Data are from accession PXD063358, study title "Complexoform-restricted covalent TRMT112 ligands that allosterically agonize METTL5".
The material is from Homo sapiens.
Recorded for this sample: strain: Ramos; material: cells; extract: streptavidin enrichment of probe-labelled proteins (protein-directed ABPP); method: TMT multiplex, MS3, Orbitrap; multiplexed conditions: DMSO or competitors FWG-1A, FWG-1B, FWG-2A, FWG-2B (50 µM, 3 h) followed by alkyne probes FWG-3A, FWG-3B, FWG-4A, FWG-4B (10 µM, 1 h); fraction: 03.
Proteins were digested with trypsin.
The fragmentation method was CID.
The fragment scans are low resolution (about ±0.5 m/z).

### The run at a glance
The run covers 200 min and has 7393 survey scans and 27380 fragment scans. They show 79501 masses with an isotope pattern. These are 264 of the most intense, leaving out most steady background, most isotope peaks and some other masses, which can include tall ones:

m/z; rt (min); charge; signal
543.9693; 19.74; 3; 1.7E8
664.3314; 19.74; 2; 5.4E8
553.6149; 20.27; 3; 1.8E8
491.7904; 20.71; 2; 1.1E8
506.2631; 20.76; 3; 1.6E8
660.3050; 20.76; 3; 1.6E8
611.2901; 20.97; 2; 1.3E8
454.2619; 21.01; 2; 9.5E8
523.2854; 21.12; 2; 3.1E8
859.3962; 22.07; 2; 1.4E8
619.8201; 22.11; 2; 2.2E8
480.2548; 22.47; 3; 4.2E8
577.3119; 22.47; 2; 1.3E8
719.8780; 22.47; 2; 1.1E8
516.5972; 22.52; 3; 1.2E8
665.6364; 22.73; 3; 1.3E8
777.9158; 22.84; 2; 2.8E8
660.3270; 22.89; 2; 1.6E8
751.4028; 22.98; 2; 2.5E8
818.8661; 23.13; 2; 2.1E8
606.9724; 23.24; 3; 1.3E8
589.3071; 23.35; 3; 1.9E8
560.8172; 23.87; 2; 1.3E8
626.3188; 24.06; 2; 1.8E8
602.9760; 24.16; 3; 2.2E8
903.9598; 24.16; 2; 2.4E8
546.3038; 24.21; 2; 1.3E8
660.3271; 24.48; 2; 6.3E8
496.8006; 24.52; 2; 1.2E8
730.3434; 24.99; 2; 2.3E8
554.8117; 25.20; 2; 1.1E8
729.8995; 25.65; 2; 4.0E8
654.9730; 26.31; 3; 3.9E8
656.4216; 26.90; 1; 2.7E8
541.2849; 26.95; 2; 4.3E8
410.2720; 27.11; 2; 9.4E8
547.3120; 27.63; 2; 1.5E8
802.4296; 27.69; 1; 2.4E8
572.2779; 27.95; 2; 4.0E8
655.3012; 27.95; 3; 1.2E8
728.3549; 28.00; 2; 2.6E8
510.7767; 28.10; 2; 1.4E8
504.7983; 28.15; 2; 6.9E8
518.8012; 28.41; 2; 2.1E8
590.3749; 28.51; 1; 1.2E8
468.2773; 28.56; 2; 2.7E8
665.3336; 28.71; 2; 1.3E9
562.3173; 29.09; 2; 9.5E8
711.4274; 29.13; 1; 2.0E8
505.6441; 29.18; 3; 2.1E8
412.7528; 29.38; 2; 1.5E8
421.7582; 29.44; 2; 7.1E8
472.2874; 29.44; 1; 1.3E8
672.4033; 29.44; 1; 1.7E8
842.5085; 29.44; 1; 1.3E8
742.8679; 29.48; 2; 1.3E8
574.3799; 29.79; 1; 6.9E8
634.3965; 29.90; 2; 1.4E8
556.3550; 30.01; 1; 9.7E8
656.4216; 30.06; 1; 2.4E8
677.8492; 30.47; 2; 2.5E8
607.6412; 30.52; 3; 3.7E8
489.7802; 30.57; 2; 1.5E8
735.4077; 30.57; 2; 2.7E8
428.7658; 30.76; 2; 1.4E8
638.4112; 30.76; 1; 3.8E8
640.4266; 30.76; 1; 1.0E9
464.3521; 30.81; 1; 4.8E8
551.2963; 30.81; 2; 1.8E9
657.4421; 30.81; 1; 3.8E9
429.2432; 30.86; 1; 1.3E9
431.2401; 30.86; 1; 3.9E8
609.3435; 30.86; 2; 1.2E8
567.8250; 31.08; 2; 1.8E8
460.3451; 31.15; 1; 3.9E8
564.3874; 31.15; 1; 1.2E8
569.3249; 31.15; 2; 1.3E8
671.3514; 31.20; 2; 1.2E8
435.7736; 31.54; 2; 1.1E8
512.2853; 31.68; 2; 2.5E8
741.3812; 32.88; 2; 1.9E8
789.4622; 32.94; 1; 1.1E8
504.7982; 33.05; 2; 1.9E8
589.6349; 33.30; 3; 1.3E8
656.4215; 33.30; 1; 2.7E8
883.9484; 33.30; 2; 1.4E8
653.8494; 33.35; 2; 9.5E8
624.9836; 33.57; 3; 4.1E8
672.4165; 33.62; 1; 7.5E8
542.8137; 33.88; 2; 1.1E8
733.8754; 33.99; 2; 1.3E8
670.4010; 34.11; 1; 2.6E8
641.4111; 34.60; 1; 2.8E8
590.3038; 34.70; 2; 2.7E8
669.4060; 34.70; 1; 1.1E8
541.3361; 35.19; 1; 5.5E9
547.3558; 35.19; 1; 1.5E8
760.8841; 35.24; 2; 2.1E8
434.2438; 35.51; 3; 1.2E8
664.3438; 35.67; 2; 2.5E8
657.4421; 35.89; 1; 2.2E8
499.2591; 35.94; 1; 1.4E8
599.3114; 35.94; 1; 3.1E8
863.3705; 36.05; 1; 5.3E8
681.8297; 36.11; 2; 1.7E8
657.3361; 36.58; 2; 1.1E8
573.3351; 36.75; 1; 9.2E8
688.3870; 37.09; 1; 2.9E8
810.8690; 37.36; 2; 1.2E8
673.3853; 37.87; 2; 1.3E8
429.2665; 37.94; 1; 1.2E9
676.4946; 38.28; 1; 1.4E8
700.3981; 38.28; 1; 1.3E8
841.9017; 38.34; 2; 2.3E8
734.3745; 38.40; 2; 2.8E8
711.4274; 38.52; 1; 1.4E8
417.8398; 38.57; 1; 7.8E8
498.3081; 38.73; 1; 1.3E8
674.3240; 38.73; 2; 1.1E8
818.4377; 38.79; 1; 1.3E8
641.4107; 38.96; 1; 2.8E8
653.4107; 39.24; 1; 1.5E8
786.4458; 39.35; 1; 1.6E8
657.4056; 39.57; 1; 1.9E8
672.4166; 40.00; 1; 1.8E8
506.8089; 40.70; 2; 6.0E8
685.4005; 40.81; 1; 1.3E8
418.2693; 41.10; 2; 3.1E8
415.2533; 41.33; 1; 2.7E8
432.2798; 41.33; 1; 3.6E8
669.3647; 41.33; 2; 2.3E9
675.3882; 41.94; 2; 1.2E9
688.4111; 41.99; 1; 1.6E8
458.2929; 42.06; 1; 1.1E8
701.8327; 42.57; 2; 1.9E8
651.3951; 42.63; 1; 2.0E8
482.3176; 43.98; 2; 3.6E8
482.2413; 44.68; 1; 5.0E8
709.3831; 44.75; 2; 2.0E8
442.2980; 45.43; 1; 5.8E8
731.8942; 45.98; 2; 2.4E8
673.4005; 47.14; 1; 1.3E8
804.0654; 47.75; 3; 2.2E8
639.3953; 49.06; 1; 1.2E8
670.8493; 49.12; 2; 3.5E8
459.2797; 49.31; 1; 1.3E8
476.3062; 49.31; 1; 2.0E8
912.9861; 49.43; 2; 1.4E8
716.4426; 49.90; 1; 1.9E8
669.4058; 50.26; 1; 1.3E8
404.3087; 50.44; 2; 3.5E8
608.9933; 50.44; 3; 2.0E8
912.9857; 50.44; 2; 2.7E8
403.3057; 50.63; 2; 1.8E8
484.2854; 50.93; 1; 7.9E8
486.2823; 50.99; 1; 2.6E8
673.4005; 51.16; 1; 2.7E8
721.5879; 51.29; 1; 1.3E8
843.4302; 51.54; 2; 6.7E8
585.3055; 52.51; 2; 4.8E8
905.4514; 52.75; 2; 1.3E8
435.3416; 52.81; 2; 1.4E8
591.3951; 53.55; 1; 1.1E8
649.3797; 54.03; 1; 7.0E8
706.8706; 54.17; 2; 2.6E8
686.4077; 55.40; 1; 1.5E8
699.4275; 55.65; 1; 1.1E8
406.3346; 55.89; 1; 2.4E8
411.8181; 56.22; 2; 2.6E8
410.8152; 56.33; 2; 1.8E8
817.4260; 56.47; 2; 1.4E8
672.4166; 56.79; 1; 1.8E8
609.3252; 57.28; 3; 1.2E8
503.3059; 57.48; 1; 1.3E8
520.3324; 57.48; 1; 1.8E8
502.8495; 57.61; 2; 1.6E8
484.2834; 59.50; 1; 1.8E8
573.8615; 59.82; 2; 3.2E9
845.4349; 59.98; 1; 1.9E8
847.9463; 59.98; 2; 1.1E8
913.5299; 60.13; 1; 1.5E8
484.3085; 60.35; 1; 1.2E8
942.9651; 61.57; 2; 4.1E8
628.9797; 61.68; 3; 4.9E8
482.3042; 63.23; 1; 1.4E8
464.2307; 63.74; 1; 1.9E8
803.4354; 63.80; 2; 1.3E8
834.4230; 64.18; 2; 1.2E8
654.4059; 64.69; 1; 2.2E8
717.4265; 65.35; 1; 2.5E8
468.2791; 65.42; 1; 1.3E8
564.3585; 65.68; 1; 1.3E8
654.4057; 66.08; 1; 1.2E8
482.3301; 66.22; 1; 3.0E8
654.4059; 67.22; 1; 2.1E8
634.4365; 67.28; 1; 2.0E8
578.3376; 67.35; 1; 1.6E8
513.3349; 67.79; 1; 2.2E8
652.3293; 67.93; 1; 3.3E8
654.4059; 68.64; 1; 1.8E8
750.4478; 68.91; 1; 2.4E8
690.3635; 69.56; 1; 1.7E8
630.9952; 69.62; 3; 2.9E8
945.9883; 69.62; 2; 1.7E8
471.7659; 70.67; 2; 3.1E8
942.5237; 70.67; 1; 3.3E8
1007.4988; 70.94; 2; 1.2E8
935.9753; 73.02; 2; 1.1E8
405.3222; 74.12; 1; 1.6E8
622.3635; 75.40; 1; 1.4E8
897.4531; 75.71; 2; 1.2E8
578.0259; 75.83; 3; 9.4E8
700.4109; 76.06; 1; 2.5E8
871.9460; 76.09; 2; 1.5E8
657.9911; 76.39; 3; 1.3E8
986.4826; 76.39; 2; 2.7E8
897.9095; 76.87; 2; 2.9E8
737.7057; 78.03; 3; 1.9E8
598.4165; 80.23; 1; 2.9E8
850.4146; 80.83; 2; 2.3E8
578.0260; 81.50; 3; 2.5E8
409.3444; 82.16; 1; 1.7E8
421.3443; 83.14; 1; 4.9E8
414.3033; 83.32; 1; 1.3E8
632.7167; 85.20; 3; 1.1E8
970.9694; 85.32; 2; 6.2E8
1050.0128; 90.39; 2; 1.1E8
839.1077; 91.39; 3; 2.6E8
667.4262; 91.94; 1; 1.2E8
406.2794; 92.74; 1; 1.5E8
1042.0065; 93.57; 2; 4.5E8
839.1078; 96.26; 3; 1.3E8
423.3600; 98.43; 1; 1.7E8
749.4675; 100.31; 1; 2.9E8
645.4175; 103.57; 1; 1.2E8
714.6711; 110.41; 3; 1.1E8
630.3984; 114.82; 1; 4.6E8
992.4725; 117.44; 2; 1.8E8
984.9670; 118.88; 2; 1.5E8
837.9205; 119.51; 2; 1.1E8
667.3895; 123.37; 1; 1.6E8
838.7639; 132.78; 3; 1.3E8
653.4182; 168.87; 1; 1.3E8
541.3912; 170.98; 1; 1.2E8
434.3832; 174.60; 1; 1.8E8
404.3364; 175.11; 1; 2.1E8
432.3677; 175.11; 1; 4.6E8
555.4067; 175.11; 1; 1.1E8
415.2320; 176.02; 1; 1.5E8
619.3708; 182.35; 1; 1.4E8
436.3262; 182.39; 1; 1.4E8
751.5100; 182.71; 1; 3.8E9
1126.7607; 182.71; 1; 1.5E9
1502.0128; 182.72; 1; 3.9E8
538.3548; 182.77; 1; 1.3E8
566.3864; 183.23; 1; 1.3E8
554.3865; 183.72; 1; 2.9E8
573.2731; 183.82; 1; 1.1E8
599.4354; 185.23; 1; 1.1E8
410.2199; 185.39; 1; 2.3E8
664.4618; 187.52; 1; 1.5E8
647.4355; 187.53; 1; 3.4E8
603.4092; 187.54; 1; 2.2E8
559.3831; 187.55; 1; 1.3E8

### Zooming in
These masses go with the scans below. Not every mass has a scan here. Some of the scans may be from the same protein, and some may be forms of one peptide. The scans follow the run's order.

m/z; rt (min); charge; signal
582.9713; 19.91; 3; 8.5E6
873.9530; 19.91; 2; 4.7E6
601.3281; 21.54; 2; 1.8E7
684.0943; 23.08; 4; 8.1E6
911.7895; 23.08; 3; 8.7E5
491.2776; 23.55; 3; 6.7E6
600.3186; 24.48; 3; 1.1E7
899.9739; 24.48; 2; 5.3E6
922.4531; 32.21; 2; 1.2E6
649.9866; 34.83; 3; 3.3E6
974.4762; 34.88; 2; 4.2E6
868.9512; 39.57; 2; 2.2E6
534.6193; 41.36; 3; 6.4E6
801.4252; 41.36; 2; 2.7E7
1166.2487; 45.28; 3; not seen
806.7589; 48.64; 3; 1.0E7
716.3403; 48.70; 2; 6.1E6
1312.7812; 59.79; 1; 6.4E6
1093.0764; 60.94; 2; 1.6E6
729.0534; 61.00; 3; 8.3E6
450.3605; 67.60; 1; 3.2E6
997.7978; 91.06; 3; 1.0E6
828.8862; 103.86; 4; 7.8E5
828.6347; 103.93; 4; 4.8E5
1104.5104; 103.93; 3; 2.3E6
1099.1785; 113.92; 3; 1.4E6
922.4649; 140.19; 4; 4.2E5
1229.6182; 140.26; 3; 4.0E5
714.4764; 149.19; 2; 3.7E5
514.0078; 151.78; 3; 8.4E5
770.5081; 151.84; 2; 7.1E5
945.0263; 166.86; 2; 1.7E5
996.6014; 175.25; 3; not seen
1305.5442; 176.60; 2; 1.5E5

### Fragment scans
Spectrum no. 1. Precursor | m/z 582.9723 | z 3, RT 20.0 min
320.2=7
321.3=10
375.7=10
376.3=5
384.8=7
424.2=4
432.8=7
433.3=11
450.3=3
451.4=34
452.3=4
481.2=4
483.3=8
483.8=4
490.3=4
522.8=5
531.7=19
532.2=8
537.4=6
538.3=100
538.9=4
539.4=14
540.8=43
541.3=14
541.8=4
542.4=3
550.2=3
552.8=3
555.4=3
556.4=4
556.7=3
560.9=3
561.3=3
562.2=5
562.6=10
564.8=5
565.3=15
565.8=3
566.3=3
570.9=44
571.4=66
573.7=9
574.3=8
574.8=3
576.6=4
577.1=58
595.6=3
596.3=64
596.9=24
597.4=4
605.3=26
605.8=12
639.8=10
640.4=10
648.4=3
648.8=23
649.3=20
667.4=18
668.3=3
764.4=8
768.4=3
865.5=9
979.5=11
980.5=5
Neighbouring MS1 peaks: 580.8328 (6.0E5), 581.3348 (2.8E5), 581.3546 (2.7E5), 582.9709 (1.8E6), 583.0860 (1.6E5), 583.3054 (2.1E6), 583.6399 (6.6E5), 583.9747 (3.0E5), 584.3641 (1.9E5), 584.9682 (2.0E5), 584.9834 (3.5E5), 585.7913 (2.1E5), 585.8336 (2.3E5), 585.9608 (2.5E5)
What each peak is:
451.4: y1+
538.3: y2+
667.4: y3+
768.4: y4+
649.3: b3+
764.4: b4+
865.5: b5+
979.5: b6+
490.3: b6++
540.8: b7++
648.8: b9++
483.3: y6-H2O++
531.7: b7-H2O++
596.3: b8-H2O++
639.8: b9-H2O++
433.3: b1+ or b5++
605.3: b8++ or y8-H2O++
577.1: parent-H2O+++
452.3: y1+ 13C
668.3: y3+ 13C
980.5: b6+ 13C
Proposed peptide: [TMTpro]-QSEDTNTESK[TMTpro]
Chance of being right: 99%
Protein: Luc7-like protein 3 (LUC7L3, O95232)

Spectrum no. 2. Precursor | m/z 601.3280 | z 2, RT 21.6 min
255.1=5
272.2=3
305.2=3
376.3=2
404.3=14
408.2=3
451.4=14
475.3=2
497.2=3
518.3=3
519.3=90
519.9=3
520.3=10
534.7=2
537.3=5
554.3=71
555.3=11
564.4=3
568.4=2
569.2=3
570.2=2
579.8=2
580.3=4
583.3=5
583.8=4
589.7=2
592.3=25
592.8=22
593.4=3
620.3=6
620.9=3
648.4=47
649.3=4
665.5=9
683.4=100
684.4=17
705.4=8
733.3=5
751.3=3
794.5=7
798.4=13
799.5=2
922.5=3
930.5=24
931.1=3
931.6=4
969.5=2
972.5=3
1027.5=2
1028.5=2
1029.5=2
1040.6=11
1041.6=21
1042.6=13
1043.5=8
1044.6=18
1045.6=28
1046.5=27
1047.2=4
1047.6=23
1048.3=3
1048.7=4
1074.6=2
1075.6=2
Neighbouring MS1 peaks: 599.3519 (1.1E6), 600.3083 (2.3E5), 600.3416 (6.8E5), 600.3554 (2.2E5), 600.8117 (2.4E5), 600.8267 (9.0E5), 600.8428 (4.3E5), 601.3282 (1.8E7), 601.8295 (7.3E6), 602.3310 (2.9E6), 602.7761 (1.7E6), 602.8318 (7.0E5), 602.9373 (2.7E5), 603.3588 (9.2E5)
What each peak is:
272.2: y2+
497.2: y4+
554.3: y5+
683.4: y6+
798.4: y7+
404.3: b1+
519.3: b2+
648.4: b3+
705.4: b4+
930.5: b6+
1027.5: b7+
255.1: y2-NH3+
537.3: y5-NH3+
665.5: y6-H2O+
376.3: a1+
620.3: a3+
592.3: parent-H2O++
555.3: y5+ 13C
649.3: b3+ 13C
684.4: y6+ 13C
799.5: y7+ 13C
Proposed peptide: [TMTpro]-VDEGPQPR
Chance of being right: 99%
Protein: Opioid growth factor receptor (OGFR, Q9NZT2)

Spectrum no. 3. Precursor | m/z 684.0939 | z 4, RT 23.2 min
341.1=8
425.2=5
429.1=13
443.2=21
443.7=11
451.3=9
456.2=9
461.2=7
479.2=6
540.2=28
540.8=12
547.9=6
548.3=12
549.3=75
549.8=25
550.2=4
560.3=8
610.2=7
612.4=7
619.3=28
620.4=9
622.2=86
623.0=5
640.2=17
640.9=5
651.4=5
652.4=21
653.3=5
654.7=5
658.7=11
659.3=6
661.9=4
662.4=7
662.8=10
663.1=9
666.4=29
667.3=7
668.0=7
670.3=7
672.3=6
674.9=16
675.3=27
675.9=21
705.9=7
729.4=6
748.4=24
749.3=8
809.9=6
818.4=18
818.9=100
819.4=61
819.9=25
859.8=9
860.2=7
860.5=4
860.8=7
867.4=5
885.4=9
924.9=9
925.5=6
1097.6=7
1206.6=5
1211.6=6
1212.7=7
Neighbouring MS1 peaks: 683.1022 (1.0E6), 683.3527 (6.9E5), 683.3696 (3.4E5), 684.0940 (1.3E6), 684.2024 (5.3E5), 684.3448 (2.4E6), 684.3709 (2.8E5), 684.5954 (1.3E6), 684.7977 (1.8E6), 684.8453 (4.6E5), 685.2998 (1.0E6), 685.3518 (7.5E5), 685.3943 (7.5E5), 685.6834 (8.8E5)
What each peak is:
461.2: y4+
548.3: y5+
619.3: y6+
748.4: y7+
885.4: y8+
1097.6: y10+
549.3: y10++
1212.7: y11+
666.4: y19+++
612.4: b5++
640.9: b6++
818.9: b10++
924.9: b12++
662.8: b13+++
540.2: y10-H2O++
674.9: y13-H2O++
443.2: y4-H2O+ or y8++
620.4: y6+ 13C
749.3: y7+ 13C
Proposed peptide: [TMTpro]-K[TMTpro]VEEEGSPGDPDHEASTQGR
Chance of being right: 99%
Protein: Opioid growth factor receptor (OGFR, Q9NZT2)

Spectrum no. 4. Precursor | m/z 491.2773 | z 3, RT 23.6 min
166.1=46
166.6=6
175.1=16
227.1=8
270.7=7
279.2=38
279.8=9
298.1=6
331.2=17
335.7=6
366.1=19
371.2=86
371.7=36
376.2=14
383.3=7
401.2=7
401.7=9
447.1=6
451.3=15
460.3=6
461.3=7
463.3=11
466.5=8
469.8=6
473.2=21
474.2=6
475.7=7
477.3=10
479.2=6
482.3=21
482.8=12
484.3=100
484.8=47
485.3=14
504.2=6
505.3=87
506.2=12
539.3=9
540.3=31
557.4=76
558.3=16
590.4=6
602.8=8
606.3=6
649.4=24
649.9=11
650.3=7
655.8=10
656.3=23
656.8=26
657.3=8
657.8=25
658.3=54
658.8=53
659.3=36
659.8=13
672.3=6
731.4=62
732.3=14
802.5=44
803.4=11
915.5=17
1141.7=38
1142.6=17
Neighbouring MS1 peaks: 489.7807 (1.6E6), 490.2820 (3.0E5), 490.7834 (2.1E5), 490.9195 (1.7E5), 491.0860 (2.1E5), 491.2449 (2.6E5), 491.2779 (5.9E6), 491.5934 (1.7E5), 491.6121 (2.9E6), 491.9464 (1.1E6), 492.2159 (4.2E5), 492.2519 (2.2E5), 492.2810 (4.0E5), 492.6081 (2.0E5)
What each peak is:
175.1: y1+
331.2: y2+
166.1: y2++
460.3: y3+
557.4: y4+
279.2: y4++
335.7: y5++
371.2: y6++
484.3: y8++
376.2: b1+
505.3: b2+
731.4: b4+
802.5: b5+
401.7: b5++
915.5: b6+
1141.7: b8+
649.4: b9++
539.3: y4-H2O+
477.3: a2+
506.2: b2+ 13C
558.3: y4+ 13C
732.3: b4+ 13C
803.4: b5+ 13C
1142.6: b8+ 13C
Proposed peptide: [TMTpro]-AEPEAIPERR
Chance of being right: 99%
Protein: BLOC-2 complex member HPS3 (HPS3, Q969F9)

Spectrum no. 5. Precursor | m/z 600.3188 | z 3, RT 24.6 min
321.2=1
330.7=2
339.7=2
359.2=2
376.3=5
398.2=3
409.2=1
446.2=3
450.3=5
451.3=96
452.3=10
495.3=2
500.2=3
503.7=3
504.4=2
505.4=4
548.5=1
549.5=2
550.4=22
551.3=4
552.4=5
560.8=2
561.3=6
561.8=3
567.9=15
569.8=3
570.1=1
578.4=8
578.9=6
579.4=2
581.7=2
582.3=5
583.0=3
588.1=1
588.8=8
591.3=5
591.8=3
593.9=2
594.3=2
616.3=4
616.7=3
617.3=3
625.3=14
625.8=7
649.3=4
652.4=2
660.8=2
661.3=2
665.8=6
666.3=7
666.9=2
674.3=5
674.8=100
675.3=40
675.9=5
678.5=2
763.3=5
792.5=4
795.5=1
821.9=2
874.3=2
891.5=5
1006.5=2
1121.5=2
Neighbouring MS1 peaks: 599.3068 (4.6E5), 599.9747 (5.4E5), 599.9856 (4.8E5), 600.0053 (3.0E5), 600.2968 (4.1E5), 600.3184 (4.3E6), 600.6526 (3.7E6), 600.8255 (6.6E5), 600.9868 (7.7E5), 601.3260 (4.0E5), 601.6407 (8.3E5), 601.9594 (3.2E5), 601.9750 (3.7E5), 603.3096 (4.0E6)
What each peak is:
451.3: y1+
550.4: y2+
376.3: b1+
505.4: b2+
649.3: b4+
763.3: b5+
891.5: b6+
1006.5: b7+
503.7: b7++
1121.5: b8+
561.3: b8++
625.3: b9++
674.8: b10++
616.3: b9-H2O++
665.8: b10-H2O++
452.3: y1+ 13C
551.3: y2+ 13C
Proposed peptide: [TMTpro]-AEGSNQDDQVK[TMTpro]
Chance of being right: 99%
Protein: GTPase IMAP family member 2 (GIMAP2, Q9UG22)

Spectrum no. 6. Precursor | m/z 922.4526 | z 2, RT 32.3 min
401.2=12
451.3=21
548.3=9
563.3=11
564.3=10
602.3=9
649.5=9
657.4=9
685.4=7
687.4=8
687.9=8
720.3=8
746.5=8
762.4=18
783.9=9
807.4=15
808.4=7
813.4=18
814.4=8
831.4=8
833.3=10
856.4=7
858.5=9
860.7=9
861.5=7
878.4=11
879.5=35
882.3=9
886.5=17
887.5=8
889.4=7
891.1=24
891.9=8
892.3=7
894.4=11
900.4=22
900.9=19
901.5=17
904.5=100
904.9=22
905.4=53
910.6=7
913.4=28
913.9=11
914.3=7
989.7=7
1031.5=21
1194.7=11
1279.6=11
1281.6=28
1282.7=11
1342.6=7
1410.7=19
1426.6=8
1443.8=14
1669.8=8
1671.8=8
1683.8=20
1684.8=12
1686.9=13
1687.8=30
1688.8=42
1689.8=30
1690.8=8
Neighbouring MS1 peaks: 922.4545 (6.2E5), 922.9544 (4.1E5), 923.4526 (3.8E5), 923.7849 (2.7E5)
What each peak is:
401.2: y3+
831.4: y7+
1031.5: y9+
1194.7: y10+
1281.6: y11+
1410.7: y12+
563.3: b2+
813.4: b4+
1342.6: b9+
1443.8: b10+
1669.8: b12+
900.4: y8-H2O+
1426.6: b10-NH3+
913.4: parent-H2O++
1282.7: y11+ 13C
Proposed peptide: [TMTpro]-EESYLSNSQTPER
Chance of being right: 99%
Protein: HAUS augmin-like complex subunit 6 (HAUS6, Q7Z4H7)

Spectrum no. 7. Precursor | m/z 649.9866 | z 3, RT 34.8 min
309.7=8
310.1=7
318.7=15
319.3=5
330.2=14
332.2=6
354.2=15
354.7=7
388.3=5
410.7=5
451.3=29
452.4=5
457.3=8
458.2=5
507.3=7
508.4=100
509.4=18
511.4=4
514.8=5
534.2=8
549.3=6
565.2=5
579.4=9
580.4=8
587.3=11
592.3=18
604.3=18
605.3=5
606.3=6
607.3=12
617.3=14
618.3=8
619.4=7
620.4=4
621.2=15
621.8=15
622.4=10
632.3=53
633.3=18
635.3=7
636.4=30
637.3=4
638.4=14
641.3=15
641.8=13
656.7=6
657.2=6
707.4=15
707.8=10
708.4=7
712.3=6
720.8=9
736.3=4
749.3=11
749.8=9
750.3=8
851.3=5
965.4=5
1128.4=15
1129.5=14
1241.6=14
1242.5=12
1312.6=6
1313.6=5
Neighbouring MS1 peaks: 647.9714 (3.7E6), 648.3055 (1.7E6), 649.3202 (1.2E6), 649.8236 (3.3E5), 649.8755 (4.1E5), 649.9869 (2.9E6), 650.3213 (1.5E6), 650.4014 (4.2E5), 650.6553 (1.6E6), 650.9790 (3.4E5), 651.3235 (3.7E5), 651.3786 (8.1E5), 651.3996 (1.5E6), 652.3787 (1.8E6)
What each peak is:
451.3: y1+
508.4: y2+
636.4: y3+
318.7: y3++
707.4: y4+
354.2: y4++
410.7: y5++
549.3: y7++
707.8: y10++
534.2: b5+
635.3: b6+
736.3: b7+
851.3: b8+
965.4: b9+
1128.4: b10+
1241.6: b11+
621.2: b11++
1312.6: b12+
720.8: b13++
617.3: b6-H2O+
607.3: a6+ or y8++
452.4: y1+ 13C
509.4: y2+ 13C
618.3: b6-H2O+ 13C
637.3: y3+ 13C
1242.5: b11+ 13C
Proposed peptide: TTDDTTTDNYIAQGK[TMTpro]
Chance of being right: 99%
Protein: tRNA (guanine(27)-N(2))-dimethyltransferase (TRMT1L, Q7Z2T5)

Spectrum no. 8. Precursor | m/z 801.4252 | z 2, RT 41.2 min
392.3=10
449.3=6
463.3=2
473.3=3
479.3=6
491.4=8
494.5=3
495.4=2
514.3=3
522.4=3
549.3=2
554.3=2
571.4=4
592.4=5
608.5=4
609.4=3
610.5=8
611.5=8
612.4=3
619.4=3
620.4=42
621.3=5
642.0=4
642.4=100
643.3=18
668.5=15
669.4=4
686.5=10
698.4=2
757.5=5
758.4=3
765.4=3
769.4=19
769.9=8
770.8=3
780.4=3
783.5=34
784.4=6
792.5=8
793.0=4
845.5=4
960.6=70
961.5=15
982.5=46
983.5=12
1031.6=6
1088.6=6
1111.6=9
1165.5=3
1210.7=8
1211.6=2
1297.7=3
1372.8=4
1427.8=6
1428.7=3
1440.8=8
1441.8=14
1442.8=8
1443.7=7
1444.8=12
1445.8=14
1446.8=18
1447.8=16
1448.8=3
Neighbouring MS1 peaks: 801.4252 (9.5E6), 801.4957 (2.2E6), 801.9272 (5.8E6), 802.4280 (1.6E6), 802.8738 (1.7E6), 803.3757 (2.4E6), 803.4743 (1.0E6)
What each peak is:
514.3: y4+
571.4: y5+
642.4: y6+
757.5: y7+
982.5: y9+
1111.6: y10+
1210.7: y11+
392.3: b1+
491.4: b2+
620.4: b3+
845.5: b5+
960.6: b6+
1031.6: b7+
1088.6: b8+
1427.8: b11+
554.3: y5-NH3+
473.3: b2-H2O+
463.3: a2+
592.4: a3+
792.5: parent-H2O++
621.3: b3+ 13C
643.3: y6+ 13C
758.4: y7+ 13C
961.5: b6+ 13C
983.5: y9+ 13C
1211.6: y11+ 13C
1428.7: b11+ 13C
Proposed peptide: [TMTpro]-SVEPQDAGPLER
Chance of being right: 99%
Protein: Opioid growth factor receptor (OGFR, Q9NZT2)

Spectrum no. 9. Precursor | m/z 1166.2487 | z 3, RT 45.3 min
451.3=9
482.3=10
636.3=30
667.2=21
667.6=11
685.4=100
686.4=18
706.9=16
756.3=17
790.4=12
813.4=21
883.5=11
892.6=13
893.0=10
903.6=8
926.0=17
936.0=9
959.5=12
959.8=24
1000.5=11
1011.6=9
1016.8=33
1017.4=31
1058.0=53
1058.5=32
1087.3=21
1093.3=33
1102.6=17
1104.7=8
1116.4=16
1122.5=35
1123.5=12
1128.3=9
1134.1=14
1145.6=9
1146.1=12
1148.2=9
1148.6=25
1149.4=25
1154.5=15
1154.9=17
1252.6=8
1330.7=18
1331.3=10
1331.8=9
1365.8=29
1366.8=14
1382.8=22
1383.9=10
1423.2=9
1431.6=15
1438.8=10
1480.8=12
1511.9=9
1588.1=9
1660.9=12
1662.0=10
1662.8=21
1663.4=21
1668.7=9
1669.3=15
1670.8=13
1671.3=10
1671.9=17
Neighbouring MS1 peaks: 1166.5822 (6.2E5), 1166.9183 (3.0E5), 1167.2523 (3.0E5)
What each peak is:
1382.8: y10+
1431.6: y21++
636.3: b3+
706.9: b7++
1511.9: b8+
756.3: b8++
813.4: b9++
892.6: b11++
936.0: b12++
1000.5: b13++
1058.0: b14++
1330.7: b16++
1438.8: b18++
959.8: b18+++
1016.8: b20+++
1093.3: b22+++
1122.5: b23+++
1252.6: y9-NH3+
1383.9: y10+ 13C
Proposed peptide: [TMTpro]-ESDTK[TMTpro]NEVNGTSEDIK[TMTpro]SEGDTQSN
Chance of being right: 90%
Protein: Luc7-like protein 3 (LUC7L3, O95232)

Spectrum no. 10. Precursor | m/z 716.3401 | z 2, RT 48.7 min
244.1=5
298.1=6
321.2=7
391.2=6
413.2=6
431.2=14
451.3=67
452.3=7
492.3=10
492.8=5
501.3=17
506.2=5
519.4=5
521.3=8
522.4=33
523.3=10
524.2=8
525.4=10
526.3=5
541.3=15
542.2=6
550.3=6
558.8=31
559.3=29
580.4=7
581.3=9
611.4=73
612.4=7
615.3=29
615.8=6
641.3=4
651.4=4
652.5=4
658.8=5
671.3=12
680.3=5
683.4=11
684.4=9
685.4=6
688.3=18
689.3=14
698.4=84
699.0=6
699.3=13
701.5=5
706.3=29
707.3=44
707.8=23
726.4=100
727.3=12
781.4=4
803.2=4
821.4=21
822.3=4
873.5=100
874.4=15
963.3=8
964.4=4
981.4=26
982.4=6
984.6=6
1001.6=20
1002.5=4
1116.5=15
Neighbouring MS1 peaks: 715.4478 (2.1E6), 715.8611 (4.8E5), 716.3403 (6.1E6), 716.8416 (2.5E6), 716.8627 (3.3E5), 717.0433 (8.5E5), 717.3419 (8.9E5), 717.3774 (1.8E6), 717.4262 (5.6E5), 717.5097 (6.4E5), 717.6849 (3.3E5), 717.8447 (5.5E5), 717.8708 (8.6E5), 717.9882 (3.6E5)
What each peak is:
451.3: y1+
611.4: y2+
726.4: y3+
873.5: y4+
1001.6: y5+
501.3: y5++
1116.5: y6+
558.8: y6++
615.3: y7++
658.8: y8++
431.2: b4+
559.3: b5+
706.3: b6+
821.4: b7+
981.4: b8+
492.3: y5-H2O++
298.1: b3-H2O+
413.2: b4-H2O+
541.3: b5-H2O+
688.3: b6-H2O+
803.2: b7-H2O+
963.3: b8-H2O+
707.3: parent-H2O++
452.3: y1+ 13C
612.4: y2+ 13C
727.3: y3+ 13C
822.3: b7+ 13C
874.4: y4+ 13C
982.4: b8+ 13C
1002.5: y5+ 13C
Proposed peptide: DSLDQFDC[Carbamidomethyl]K[TMTpro]
Chance of being right: 99%
Protein: Exportin-5 (XPO5, Q9HAV4)

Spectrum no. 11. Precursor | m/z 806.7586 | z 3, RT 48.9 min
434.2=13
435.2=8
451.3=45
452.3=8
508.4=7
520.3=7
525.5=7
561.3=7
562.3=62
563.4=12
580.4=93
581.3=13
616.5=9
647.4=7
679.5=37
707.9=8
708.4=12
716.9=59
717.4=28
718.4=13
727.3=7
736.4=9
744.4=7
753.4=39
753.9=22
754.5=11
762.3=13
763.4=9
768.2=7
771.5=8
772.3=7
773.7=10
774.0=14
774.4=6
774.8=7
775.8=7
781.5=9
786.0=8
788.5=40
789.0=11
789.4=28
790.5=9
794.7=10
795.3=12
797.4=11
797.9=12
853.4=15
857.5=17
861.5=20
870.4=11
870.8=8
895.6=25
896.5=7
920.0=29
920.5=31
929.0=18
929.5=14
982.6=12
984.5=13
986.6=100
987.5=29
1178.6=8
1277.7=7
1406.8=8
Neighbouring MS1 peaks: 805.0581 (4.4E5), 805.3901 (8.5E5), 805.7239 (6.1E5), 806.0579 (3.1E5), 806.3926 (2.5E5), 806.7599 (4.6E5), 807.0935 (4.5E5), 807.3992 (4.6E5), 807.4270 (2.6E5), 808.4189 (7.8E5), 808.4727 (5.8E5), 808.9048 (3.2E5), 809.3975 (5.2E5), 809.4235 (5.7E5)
What each peak is:
451.3: y1+
580.4: y2+
679.5: y3+
895.6: y5+
716.9: y11++
781.5: y12++
929.0: y15++
434.2: b1+
562.3: b2+
857.5: b5+
986.6: b6+
762.3: b12++
870.4: b14++
707.9: y11-H2O++
753.4: b12-H2O++
861.5: b14-H2O++
920.0: b15++ or y15-H2O++
452.3: y1+ 13C
581.3: y2+ 13C
896.5: y5+ 13C
987.5: b6+ 13C
Proposed peptide: [TMTpro]-EQPPTEPGPQSASEVEK[TMTpro]
Chance of being right: 99%
Protein: Opioid growth factor receptor (OGFR, Q9NZT2)

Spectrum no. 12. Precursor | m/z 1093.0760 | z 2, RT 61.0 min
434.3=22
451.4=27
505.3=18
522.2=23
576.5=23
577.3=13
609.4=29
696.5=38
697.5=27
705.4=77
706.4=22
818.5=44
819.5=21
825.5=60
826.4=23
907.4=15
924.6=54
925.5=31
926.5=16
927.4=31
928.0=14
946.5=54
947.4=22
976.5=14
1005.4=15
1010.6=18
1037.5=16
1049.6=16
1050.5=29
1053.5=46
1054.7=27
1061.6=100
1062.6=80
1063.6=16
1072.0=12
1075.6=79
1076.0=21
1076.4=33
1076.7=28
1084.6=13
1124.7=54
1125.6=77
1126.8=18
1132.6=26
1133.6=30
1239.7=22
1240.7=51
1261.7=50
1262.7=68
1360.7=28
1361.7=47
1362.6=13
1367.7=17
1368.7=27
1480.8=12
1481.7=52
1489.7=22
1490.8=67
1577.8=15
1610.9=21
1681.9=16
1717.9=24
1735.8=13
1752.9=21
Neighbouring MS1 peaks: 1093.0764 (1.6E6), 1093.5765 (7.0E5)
What each peak is:
451.4: y1+
609.4: y3+
696.5: y4+
825.5: y5+
924.6: y6+
1053.5: y7+
1124.7: y8+
1239.7: y9+
1367.7: y10+
1480.8: y11+
434.3: b1+
505.3: b2+
576.5: b3+
705.4: b4+
818.5: b5+
946.5: b6+
1061.6: b7+
1132.6: b8+
1261.7: b9+
1360.7: b10+
1489.7: b11+
1717.9: b14-NH3+
706.4: b4+ 13C
819.5: b5+ 13C
826.4: y5+ 13C
925.5: y6+ 13C
947.4: b6+ 13C
1054.7: y7+ 13C
1062.6: b7+ 13C
Proposed peptide: [TMTpro]-EAAELQDAEVESSAK[TMTpro]
Chance of being right: 99%
Protein: Opioid growth factor receptor (OGFR, Q9NZT2)

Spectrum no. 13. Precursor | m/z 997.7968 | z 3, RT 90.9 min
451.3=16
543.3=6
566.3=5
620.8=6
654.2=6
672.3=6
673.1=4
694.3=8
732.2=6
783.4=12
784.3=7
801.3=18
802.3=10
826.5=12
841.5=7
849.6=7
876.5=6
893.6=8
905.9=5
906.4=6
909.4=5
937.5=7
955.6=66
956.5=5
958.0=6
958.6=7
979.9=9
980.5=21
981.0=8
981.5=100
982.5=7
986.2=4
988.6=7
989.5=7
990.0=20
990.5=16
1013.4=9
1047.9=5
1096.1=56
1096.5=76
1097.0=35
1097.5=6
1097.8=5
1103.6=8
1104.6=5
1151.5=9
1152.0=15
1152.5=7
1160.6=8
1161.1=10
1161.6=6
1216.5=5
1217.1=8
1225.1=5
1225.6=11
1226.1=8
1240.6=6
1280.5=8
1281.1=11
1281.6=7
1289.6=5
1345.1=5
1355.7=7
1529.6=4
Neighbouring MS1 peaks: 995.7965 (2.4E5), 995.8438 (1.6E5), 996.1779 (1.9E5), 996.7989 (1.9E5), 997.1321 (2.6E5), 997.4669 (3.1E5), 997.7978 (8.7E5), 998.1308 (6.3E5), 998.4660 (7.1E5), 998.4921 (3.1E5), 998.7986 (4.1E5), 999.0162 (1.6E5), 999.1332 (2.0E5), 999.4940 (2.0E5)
What each peak is:
451.3: y1+
566.3: y2+
694.3: y3+
841.5: y4+
988.6: y5+
1103.6: y6+
1240.6: y7+
1355.7: y8+
905.9: y12++
990.0: y14++
1096.1: y16++
1160.6: y17++
1225.6: y18++
543.3: b5+
672.3: b6+
801.3: b7+
1013.4: b9+
876.5: b16++
1151.5: y17-H2O++
654.2: b6-H2O+
783.4: b7-H2O+ or y10-H2O++
802.3: b7+ 13C
1104.6: y6+ 13C
Proposed peptide: SPTEQEEPDPANLEVDHDFFQDK[TMTpro]
Chance of being right: 99%
Protein: FAD-dependent oxidoreductase domain-containing protein 1 (FOXRED1, Q96CU9)

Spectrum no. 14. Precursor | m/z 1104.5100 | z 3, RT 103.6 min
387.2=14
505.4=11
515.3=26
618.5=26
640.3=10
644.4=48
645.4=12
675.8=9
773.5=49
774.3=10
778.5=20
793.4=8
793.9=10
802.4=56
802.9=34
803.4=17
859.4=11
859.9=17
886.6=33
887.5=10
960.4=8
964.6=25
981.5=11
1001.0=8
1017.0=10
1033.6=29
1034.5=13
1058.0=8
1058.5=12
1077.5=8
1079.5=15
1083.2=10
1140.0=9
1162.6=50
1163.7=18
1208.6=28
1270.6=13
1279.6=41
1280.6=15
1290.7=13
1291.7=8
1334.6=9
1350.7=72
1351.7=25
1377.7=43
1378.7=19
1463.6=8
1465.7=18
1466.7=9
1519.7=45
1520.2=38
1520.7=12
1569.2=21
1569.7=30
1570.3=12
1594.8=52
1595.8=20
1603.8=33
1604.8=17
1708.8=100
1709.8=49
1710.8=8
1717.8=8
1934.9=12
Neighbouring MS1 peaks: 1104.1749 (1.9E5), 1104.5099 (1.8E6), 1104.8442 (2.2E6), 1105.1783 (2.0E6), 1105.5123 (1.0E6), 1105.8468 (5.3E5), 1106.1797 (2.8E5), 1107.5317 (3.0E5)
What each peak is:
387.2: y3+
515.3: y4+
644.4: y5+
773.5: y6+
886.6: y7+
1033.6: y8+
1162.6: y9+
1290.7: y10+
1377.7: y11+
1603.8: y13+
802.4: y13++
1717.8: y14+
859.9: y14++
981.5: y16++
1017.0: y17++
505.4: b2+
618.5: b3+
778.5: b4+
964.6: b6+
1079.5: b7+
1208.6: b8+
1279.6: b9+
640.3: b9++
1350.7: b10+
1465.7: b11+
1594.8: b12+
1708.8: b13+
1934.9: b15+
1140.0: b18++
1334.6: b21++
1463.6: b23++
1519.7: b24++
1569.7: b25++
645.4: y5+ 13C
774.3: y6+ 13C
887.5: y7+ 13C
1034.5: y8+ 13C
1163.7: y9+ 13C
1280.6: b9+ 13C
1291.7: y10+ 13C
1351.7: b10+ 13C
1378.7: y11+ 13C
1466.7: b11+ 13C
1595.8: b12+ 13C
1604.8: y13+ 13C
1709.8: b13+ 13C
Proposed peptide: [TMTpro]-SLLC[Carbamidomethyl]GEDEAADENPESQEM[Oxidation]LEEQLVR
Chance of being right: 99%
Protein: Exportin-5 (XPO5, Q9HAV4)

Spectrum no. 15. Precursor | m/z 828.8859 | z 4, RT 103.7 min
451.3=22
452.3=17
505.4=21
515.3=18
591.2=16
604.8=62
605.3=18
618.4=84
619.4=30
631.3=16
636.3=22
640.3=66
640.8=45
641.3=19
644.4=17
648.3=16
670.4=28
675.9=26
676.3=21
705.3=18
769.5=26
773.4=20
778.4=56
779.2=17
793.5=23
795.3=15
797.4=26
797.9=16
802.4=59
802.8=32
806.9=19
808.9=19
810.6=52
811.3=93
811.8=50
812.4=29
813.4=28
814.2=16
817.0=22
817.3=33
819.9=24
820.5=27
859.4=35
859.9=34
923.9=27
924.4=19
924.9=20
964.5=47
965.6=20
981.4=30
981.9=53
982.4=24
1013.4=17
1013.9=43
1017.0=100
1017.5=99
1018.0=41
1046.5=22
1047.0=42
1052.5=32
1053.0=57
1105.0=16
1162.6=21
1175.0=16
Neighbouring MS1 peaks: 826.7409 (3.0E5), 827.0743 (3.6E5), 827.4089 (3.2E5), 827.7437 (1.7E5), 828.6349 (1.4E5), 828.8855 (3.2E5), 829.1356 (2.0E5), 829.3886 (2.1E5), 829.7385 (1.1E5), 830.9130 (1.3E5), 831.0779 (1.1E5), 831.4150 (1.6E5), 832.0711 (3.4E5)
What each peak is:
515.3: y4+
644.4: y5+
773.4: y6+
1162.6: y9+
802.4: y13++
859.4: y14++
923.9: y15++
981.9: y16++
1017.0: y17++
1052.5: y18++
1175.0: y20++
505.4: b2+
618.4: b3+
778.4: b4+
964.5: b6+
619.4: b3+ 13C
965.6: b6+ 13C
Proposed peptide: [TMTpro]-SLLC[Carbamidomethyl]GEDEAADENPESQEM[Oxidation]LEEQLVR with an M+1 precursor
Chance of being right: 98%
Protein: Exportin-5 (XPO5, Q9HAV4)

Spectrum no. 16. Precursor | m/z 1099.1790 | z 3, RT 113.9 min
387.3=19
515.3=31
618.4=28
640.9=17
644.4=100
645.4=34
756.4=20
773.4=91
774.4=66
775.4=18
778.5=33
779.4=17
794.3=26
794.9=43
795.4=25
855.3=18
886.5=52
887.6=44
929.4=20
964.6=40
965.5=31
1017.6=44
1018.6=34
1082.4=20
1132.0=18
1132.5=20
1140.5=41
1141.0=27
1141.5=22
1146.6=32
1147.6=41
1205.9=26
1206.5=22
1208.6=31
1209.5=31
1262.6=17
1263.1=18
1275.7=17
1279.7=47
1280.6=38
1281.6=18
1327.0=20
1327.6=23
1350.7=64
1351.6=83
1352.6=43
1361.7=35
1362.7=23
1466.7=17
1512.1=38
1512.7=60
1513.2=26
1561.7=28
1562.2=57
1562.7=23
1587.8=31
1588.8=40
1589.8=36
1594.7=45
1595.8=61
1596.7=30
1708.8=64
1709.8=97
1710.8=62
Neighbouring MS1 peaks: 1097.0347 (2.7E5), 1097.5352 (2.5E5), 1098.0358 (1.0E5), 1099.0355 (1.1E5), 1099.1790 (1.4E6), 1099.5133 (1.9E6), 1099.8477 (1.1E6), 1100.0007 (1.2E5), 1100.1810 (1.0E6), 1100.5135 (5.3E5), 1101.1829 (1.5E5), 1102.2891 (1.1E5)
Compared with scan 14, the neutral mass is about 15.99 Da lighter. Recurring here: scan 14's b10+, b12+, b13+, y3+, y4+, y5+, y6+ and y7+. Moved by the same mass, divided by the ion's charge: that scan's b21++ to 1327.0, b24++ to 1512.1, b25++ to 1561.7, y8+ to 1017.6, y9+ to 1146.6.
What each peak is:
387.3: y3+
515.3: y4+
644.4: y5+
773.4: y6+
886.5: y7+
1017.6: y8+
1146.6: y9+
1361.7: y11+
1587.8: y13+
794.3: y13++
618.4: b3+
778.5: b4+
964.6: b6+
1208.6: b8+
1279.7: b9+
1350.7: b10+
1594.7: b12+
1708.8: b13+
855.3: b13++
1205.9: b19++
1327.0: b21++
1512.1: b24++
1561.7: b25++
756.4: y6-NH3+
645.4: y5+ 13C
779.4: b4+ 13C
965.5: b6+ 13C
1018.6: y8+ 13C
1280.6: b9+ 13C
1362.7: y11+ 13C
Proposed peptide: [TMTpro]-SLLC[Carbamidomethyl]GEDEAADENPESQEMLEEQLVR
Chance of being right: 99%
Protein: Exportin-5 (XPO5, Q9HAV4)

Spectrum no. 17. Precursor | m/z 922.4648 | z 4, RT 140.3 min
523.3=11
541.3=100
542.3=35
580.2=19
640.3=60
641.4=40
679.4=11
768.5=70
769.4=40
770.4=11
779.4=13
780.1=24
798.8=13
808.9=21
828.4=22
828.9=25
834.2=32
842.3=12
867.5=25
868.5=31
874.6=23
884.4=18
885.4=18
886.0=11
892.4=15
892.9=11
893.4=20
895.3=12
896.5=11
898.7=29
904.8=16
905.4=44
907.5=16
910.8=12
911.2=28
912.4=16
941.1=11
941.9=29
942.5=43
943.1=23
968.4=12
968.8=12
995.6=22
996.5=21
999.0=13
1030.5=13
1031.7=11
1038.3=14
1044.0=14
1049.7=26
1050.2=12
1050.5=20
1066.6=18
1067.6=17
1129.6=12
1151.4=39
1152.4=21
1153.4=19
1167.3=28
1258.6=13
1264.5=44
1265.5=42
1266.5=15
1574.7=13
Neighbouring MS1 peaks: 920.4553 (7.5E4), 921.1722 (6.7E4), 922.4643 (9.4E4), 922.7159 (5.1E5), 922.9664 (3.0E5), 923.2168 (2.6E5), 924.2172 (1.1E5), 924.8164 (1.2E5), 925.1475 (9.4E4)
What each peak is:
541.3: y5+
640.3: y6+
768.5: y7+
867.5: y8+
995.6: y9+
1066.6: y10+
580.2: b4+
780.1: b6+
1038.3: b8+
1151.4: b9+
1264.5: b10+
523.3: y5-H2O+
542.3: y5+ 13C
769.4: y7+ 13C
1152.4: b9+ 13C
1265.5: b10+ 13C
Proposed peptide: [Acetyl]-M[Oxidation]ENM[Oxidation]AEEELLPLEK[TMTpro]EEVEVAQVQVPTPAR
Chance of being right: 90%
Protein: tRNA (guanine(27)-N(2))-dimethyltransferase (TRMT1L, Q7Z2T5)

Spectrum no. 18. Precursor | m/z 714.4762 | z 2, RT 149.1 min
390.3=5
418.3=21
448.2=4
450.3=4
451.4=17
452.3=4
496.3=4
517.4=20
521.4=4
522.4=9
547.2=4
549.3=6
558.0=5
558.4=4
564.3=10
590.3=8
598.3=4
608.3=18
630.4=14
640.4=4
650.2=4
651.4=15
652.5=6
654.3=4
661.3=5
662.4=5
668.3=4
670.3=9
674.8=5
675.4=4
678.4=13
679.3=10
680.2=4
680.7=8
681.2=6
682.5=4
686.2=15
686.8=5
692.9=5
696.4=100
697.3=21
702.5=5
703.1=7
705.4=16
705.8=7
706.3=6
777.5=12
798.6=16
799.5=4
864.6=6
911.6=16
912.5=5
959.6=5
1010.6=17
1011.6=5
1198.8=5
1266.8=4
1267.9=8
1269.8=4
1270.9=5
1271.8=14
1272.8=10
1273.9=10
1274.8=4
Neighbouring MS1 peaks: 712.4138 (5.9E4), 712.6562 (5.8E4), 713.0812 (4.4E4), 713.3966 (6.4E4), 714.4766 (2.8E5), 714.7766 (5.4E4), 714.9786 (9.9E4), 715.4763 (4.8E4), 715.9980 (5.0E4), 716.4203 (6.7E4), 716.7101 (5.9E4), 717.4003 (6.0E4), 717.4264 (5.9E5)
What each peak is:
451.4: y1+
564.3: y2+
651.4: y3+
798.6: y4+
911.6: y5+
1010.6: y6+
418.3: b1+
517.4: b2+
630.4: b3+
777.5: b4+
864.6: b5+
959.6: b6-H2O+
390.3: a1+
705.4: parent-H2O++
452.3: y1+ 13C
652.5: y3+ 13C
799.5: y4+ 13C
912.5: y5+ 13C
1011.6: y6+ 13C
Proposed peptide: [TMTpro]-LVLFSLK[TMTpro]
Chance of being right: 99%
Protein: BLOC-2 complex member HPS3 (HPS3, Q969F9)

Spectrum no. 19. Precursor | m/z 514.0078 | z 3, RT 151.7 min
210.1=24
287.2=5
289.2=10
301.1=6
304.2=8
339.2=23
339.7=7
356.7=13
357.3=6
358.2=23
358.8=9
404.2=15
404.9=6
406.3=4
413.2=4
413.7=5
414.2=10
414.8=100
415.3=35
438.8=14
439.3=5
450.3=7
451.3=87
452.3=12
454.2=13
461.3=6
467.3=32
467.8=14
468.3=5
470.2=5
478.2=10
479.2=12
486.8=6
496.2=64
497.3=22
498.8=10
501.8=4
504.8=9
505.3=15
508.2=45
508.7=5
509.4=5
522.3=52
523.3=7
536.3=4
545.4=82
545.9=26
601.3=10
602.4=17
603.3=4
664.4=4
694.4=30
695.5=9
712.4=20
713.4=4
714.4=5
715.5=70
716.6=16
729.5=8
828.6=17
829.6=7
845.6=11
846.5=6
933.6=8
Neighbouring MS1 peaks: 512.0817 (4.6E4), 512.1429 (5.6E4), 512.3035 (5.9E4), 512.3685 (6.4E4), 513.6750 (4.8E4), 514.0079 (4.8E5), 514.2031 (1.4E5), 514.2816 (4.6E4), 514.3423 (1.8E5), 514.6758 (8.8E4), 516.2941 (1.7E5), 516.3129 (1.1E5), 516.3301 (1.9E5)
What each peak is:
451.3: y1+
304.2: y3++
664.4: y4+
406.3: y5++
729.5: b4+
438.8: b5++
933.6: b6+
467.3: b6++
545.4: b8++
452.3: y1+ 13C
Proposed peptide: [TMTpro]-LVVLFGVGK[TMTpro]
Chance of being right: 90%
Protein: Mediator of RNA polymerase II transcription subunit 12 (MED12, Q93074)

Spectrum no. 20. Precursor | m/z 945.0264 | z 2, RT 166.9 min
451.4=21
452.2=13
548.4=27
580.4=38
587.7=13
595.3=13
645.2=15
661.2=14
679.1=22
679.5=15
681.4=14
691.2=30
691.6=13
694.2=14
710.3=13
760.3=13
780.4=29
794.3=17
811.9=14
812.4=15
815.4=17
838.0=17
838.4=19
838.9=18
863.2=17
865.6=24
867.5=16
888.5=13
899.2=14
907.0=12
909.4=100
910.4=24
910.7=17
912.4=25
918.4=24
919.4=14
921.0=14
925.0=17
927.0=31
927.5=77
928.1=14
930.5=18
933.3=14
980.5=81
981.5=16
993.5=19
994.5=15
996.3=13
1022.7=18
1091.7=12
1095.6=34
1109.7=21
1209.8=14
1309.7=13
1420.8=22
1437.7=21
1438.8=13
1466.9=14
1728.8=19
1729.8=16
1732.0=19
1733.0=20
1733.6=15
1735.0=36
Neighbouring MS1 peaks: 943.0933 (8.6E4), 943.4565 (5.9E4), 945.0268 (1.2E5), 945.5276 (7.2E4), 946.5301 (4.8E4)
What each peak is:
780.4: y6+
867.5: y7+
980.5: y8+
1095.6: y9+
548.4: y9++
1309.7: y11+
1437.7: y12+
452.2: b1+
580.4: b2+
681.4: b3+
794.3: b4+
909.4: b5+
1022.7: b6+
1109.7: b7+
1466.9: b10+
910.4: b5+ 13C
981.5: y8+ 13C
1438.8: y12+ 13C
Proposed peptide: [TMTpro]-FQTIDLSPFLFTR
Chance of being right: 99%
Protein: FAD-dependent oxidoreductase domain-containing protein 1 (FOXRED1, Q96CU9)

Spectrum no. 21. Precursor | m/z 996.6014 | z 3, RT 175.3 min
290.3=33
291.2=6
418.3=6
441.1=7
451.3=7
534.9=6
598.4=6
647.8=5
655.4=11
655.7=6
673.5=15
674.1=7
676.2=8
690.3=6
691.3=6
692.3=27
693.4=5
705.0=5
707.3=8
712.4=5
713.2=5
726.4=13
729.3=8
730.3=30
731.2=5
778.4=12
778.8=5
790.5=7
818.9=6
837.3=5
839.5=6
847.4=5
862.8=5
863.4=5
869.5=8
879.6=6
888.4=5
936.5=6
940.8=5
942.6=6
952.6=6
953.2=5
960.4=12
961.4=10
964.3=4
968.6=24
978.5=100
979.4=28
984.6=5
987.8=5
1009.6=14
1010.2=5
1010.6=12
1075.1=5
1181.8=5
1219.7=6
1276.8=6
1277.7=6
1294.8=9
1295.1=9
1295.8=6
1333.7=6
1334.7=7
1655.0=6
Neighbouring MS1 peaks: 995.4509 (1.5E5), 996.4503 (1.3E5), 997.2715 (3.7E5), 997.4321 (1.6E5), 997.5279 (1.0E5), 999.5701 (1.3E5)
What each peak is:
451.3: y1+
598.4: y2+
655.4: y3+
726.4: y4+
839.5: y5+
952.6: y6+
1009.6: y7+
1219.7: y9+
1333.7: y11+
790.5: y13++
960.4: y17++
418.3: b1+
673.5: b4+
869.5: b6+
1181.8: b10+
1294.8: b11+
705.0: b13++
778.4: b14++
1655.0: b15+
1075.1: b21++
Proposed peptide: [TMTpro]-LAALPVAGALIGGM[Oxidation]VGGPIGLLAGFK[TMTpro]
Chance of being right: 99%
Protein: Syntaxin-17 (STX17, P56962)

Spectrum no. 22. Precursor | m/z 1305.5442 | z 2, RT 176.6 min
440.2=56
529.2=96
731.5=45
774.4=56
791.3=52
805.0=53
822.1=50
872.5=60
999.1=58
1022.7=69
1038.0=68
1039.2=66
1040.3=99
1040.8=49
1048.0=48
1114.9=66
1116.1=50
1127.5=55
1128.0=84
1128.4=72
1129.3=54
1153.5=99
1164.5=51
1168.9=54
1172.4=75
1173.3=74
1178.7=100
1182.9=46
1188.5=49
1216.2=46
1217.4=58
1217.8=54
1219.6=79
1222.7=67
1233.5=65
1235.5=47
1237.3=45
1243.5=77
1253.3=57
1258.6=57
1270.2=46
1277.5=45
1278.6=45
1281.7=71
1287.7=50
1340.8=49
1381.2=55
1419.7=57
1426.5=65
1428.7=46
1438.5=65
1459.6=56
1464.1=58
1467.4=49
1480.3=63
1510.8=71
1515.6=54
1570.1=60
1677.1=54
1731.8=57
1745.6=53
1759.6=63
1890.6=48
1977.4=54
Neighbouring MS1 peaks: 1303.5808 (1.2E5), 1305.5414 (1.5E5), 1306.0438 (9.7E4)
What each peak is: no assignments
Proposed peptide: none found

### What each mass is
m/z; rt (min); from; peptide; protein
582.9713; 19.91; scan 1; [TMTpro]-QSEDTNTESK[TMTpro]; LUC7L3
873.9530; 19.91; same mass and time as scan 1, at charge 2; [TMTpro]-QSEDTNTESK[TMTpro]; LUC7L3
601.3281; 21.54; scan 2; [TMTpro]-VDEGPQPR; OGFR
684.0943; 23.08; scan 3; [TMTpro]-K[TMTpro]VEEEGSPGDPDHEASTQGR; OGFR
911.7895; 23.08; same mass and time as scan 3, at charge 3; [TMTpro]-K[TMTpro]VEEEGSPGDPDHEASTQGR; OGFR
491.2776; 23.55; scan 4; [TMTpro]-AEPEAIPERR; HPS3
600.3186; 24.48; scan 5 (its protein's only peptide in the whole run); [TMTpro]-AEGSNQDDQVK[TMTpro]; GIMAP2 (rests on one peptide)
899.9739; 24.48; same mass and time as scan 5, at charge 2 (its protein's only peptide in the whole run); [TMTpro]-AEGSNQDDQVK[TMTpro]; GIMAP2 (rests on one peptide)
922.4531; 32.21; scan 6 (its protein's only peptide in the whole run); [TMTpro]-EESYLSNSQTPER; HAUS6 (rests on one peptide)
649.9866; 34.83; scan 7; TTDDTTTDNYIAQGK[TMTpro]; TRMT1L
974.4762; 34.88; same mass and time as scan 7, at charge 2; TTDDTTTDNYIAQGK[TMTpro]; TRMT1L
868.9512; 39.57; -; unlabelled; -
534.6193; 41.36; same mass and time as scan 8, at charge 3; [TMTpro]-SVEPQDAGPLER; OGFR
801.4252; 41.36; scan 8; [TMTpro]-SVEPQDAGPLER; OGFR
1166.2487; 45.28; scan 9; [TMTpro]-ESDTK[TMTpro]NEVNGTSEDIK[TMTpro]SEGDTQSN; LUC7L3
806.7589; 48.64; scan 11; [TMTpro]-EQPPTEPGPQSASEVEK[TMTpro]; OGFR
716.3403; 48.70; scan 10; DSLDQFDC[Carbamidomethyl]K[TMTpro]; XPO5
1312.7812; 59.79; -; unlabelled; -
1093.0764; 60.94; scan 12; [TMTpro]-EAAELQDAEVESSAK[TMTpro]; OGFR
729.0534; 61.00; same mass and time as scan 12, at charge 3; [TMTpro]-EAAELQDAEVESSAK[TMTpro]; OGFR
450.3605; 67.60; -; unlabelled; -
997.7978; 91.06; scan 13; SPTEQEEPDPANLEVDHDFFQDK[TMTpro]; FOXRED1
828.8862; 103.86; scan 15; [TMTpro]-SLLC[Carbamidomethyl]GEDEAADENPESQEM[Oxidation]LEEQLVR with an M+1 precursor; XPO5
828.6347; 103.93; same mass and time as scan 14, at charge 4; [TMTpro]-SLLC[Carbamidomethyl]GEDEAADENPESQEM[Oxidation]LEEQLVR; XPO5
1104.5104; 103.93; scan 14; [TMTpro]-SLLC[Carbamidomethyl]GEDEAADENPESQEM[Oxidation]LEEQLVR; XPO5
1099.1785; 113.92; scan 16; [TMTpro]-SLLC[Carbamidomethyl]GEDEAADENPESQEMLEEQLVR; XPO5
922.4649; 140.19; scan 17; [Acetyl]-M[Oxidation]ENM[Oxidation]AEEELLPLEK[TMTpro]EEVEVAQVQVPTPAR; TRMT1L
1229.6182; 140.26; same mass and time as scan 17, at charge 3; [Acetyl]-M[Oxidation]ENM[Oxidation]AEEELLPLEK[TMTpro]EEVEVAQVQVPTPAR; TRMT1L
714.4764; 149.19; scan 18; [TMTpro]-LVLFSLK[TMTpro]; HPS3
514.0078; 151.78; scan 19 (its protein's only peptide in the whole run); [TMTpro]-LVVLFGVGK[TMTpro]; MED12 (rests on one peptide)
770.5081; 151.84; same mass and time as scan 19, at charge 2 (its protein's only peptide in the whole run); [TMTpro]-LVVLFGVGK[TMTpro]; MED12 (rests on one peptide)
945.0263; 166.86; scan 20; [TMTpro]-FQTIDLSPFLFTR; FOXRED1
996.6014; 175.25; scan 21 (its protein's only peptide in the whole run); [TMTpro]-LAALPVAGALIGGM[Oxidation]VGGPIGLLAGFK[TMTpro]; STX17 (rests on one peptide)
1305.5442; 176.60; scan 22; unlabelled; -

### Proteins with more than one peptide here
- Scans 1 and 9: 2 peptides of Luc7-like protein 3 (LUC7L3, O95232). These scans cover residues 399-432 of its 432 residues.
- Scans 2, 3, 8, 11 and 12: 5 peptides of Opioid growth factor receptor (OGFR, Q9NZT2). These scans cover residues 309-328, 341-360, 393-409 and 659-673 of its 677 residues.
- Scans 4 and 18: 2 peptides of BLOC-2 complex member HPS3 (HPS3, Q969F9). These scans cover residues 156-162 and 451-460 of its 1004 residues.
- Scans 7 and 17: 2 peptides of tRNA (guanine(27)-N(2))-dimethyltransferase (TRMT1L, Q7Z2T5). These scans cover residues 1-29 and 595-609 of its 733 residues.
- Scans 10, 14, 15 and 16: 2 peptides of Exportin-5 (XPO5, Q9HAV4). These scans cover residues 938-963 and 1124-1132 of its 1204 residues.
- Scans 13 and 20: 2 peptides of FAD-dependent oxidoreductase domain-containing protein 1 (FOXRED1, Q96CU9). These scans cover residues 364-386 and 461-473 of its 486 residues.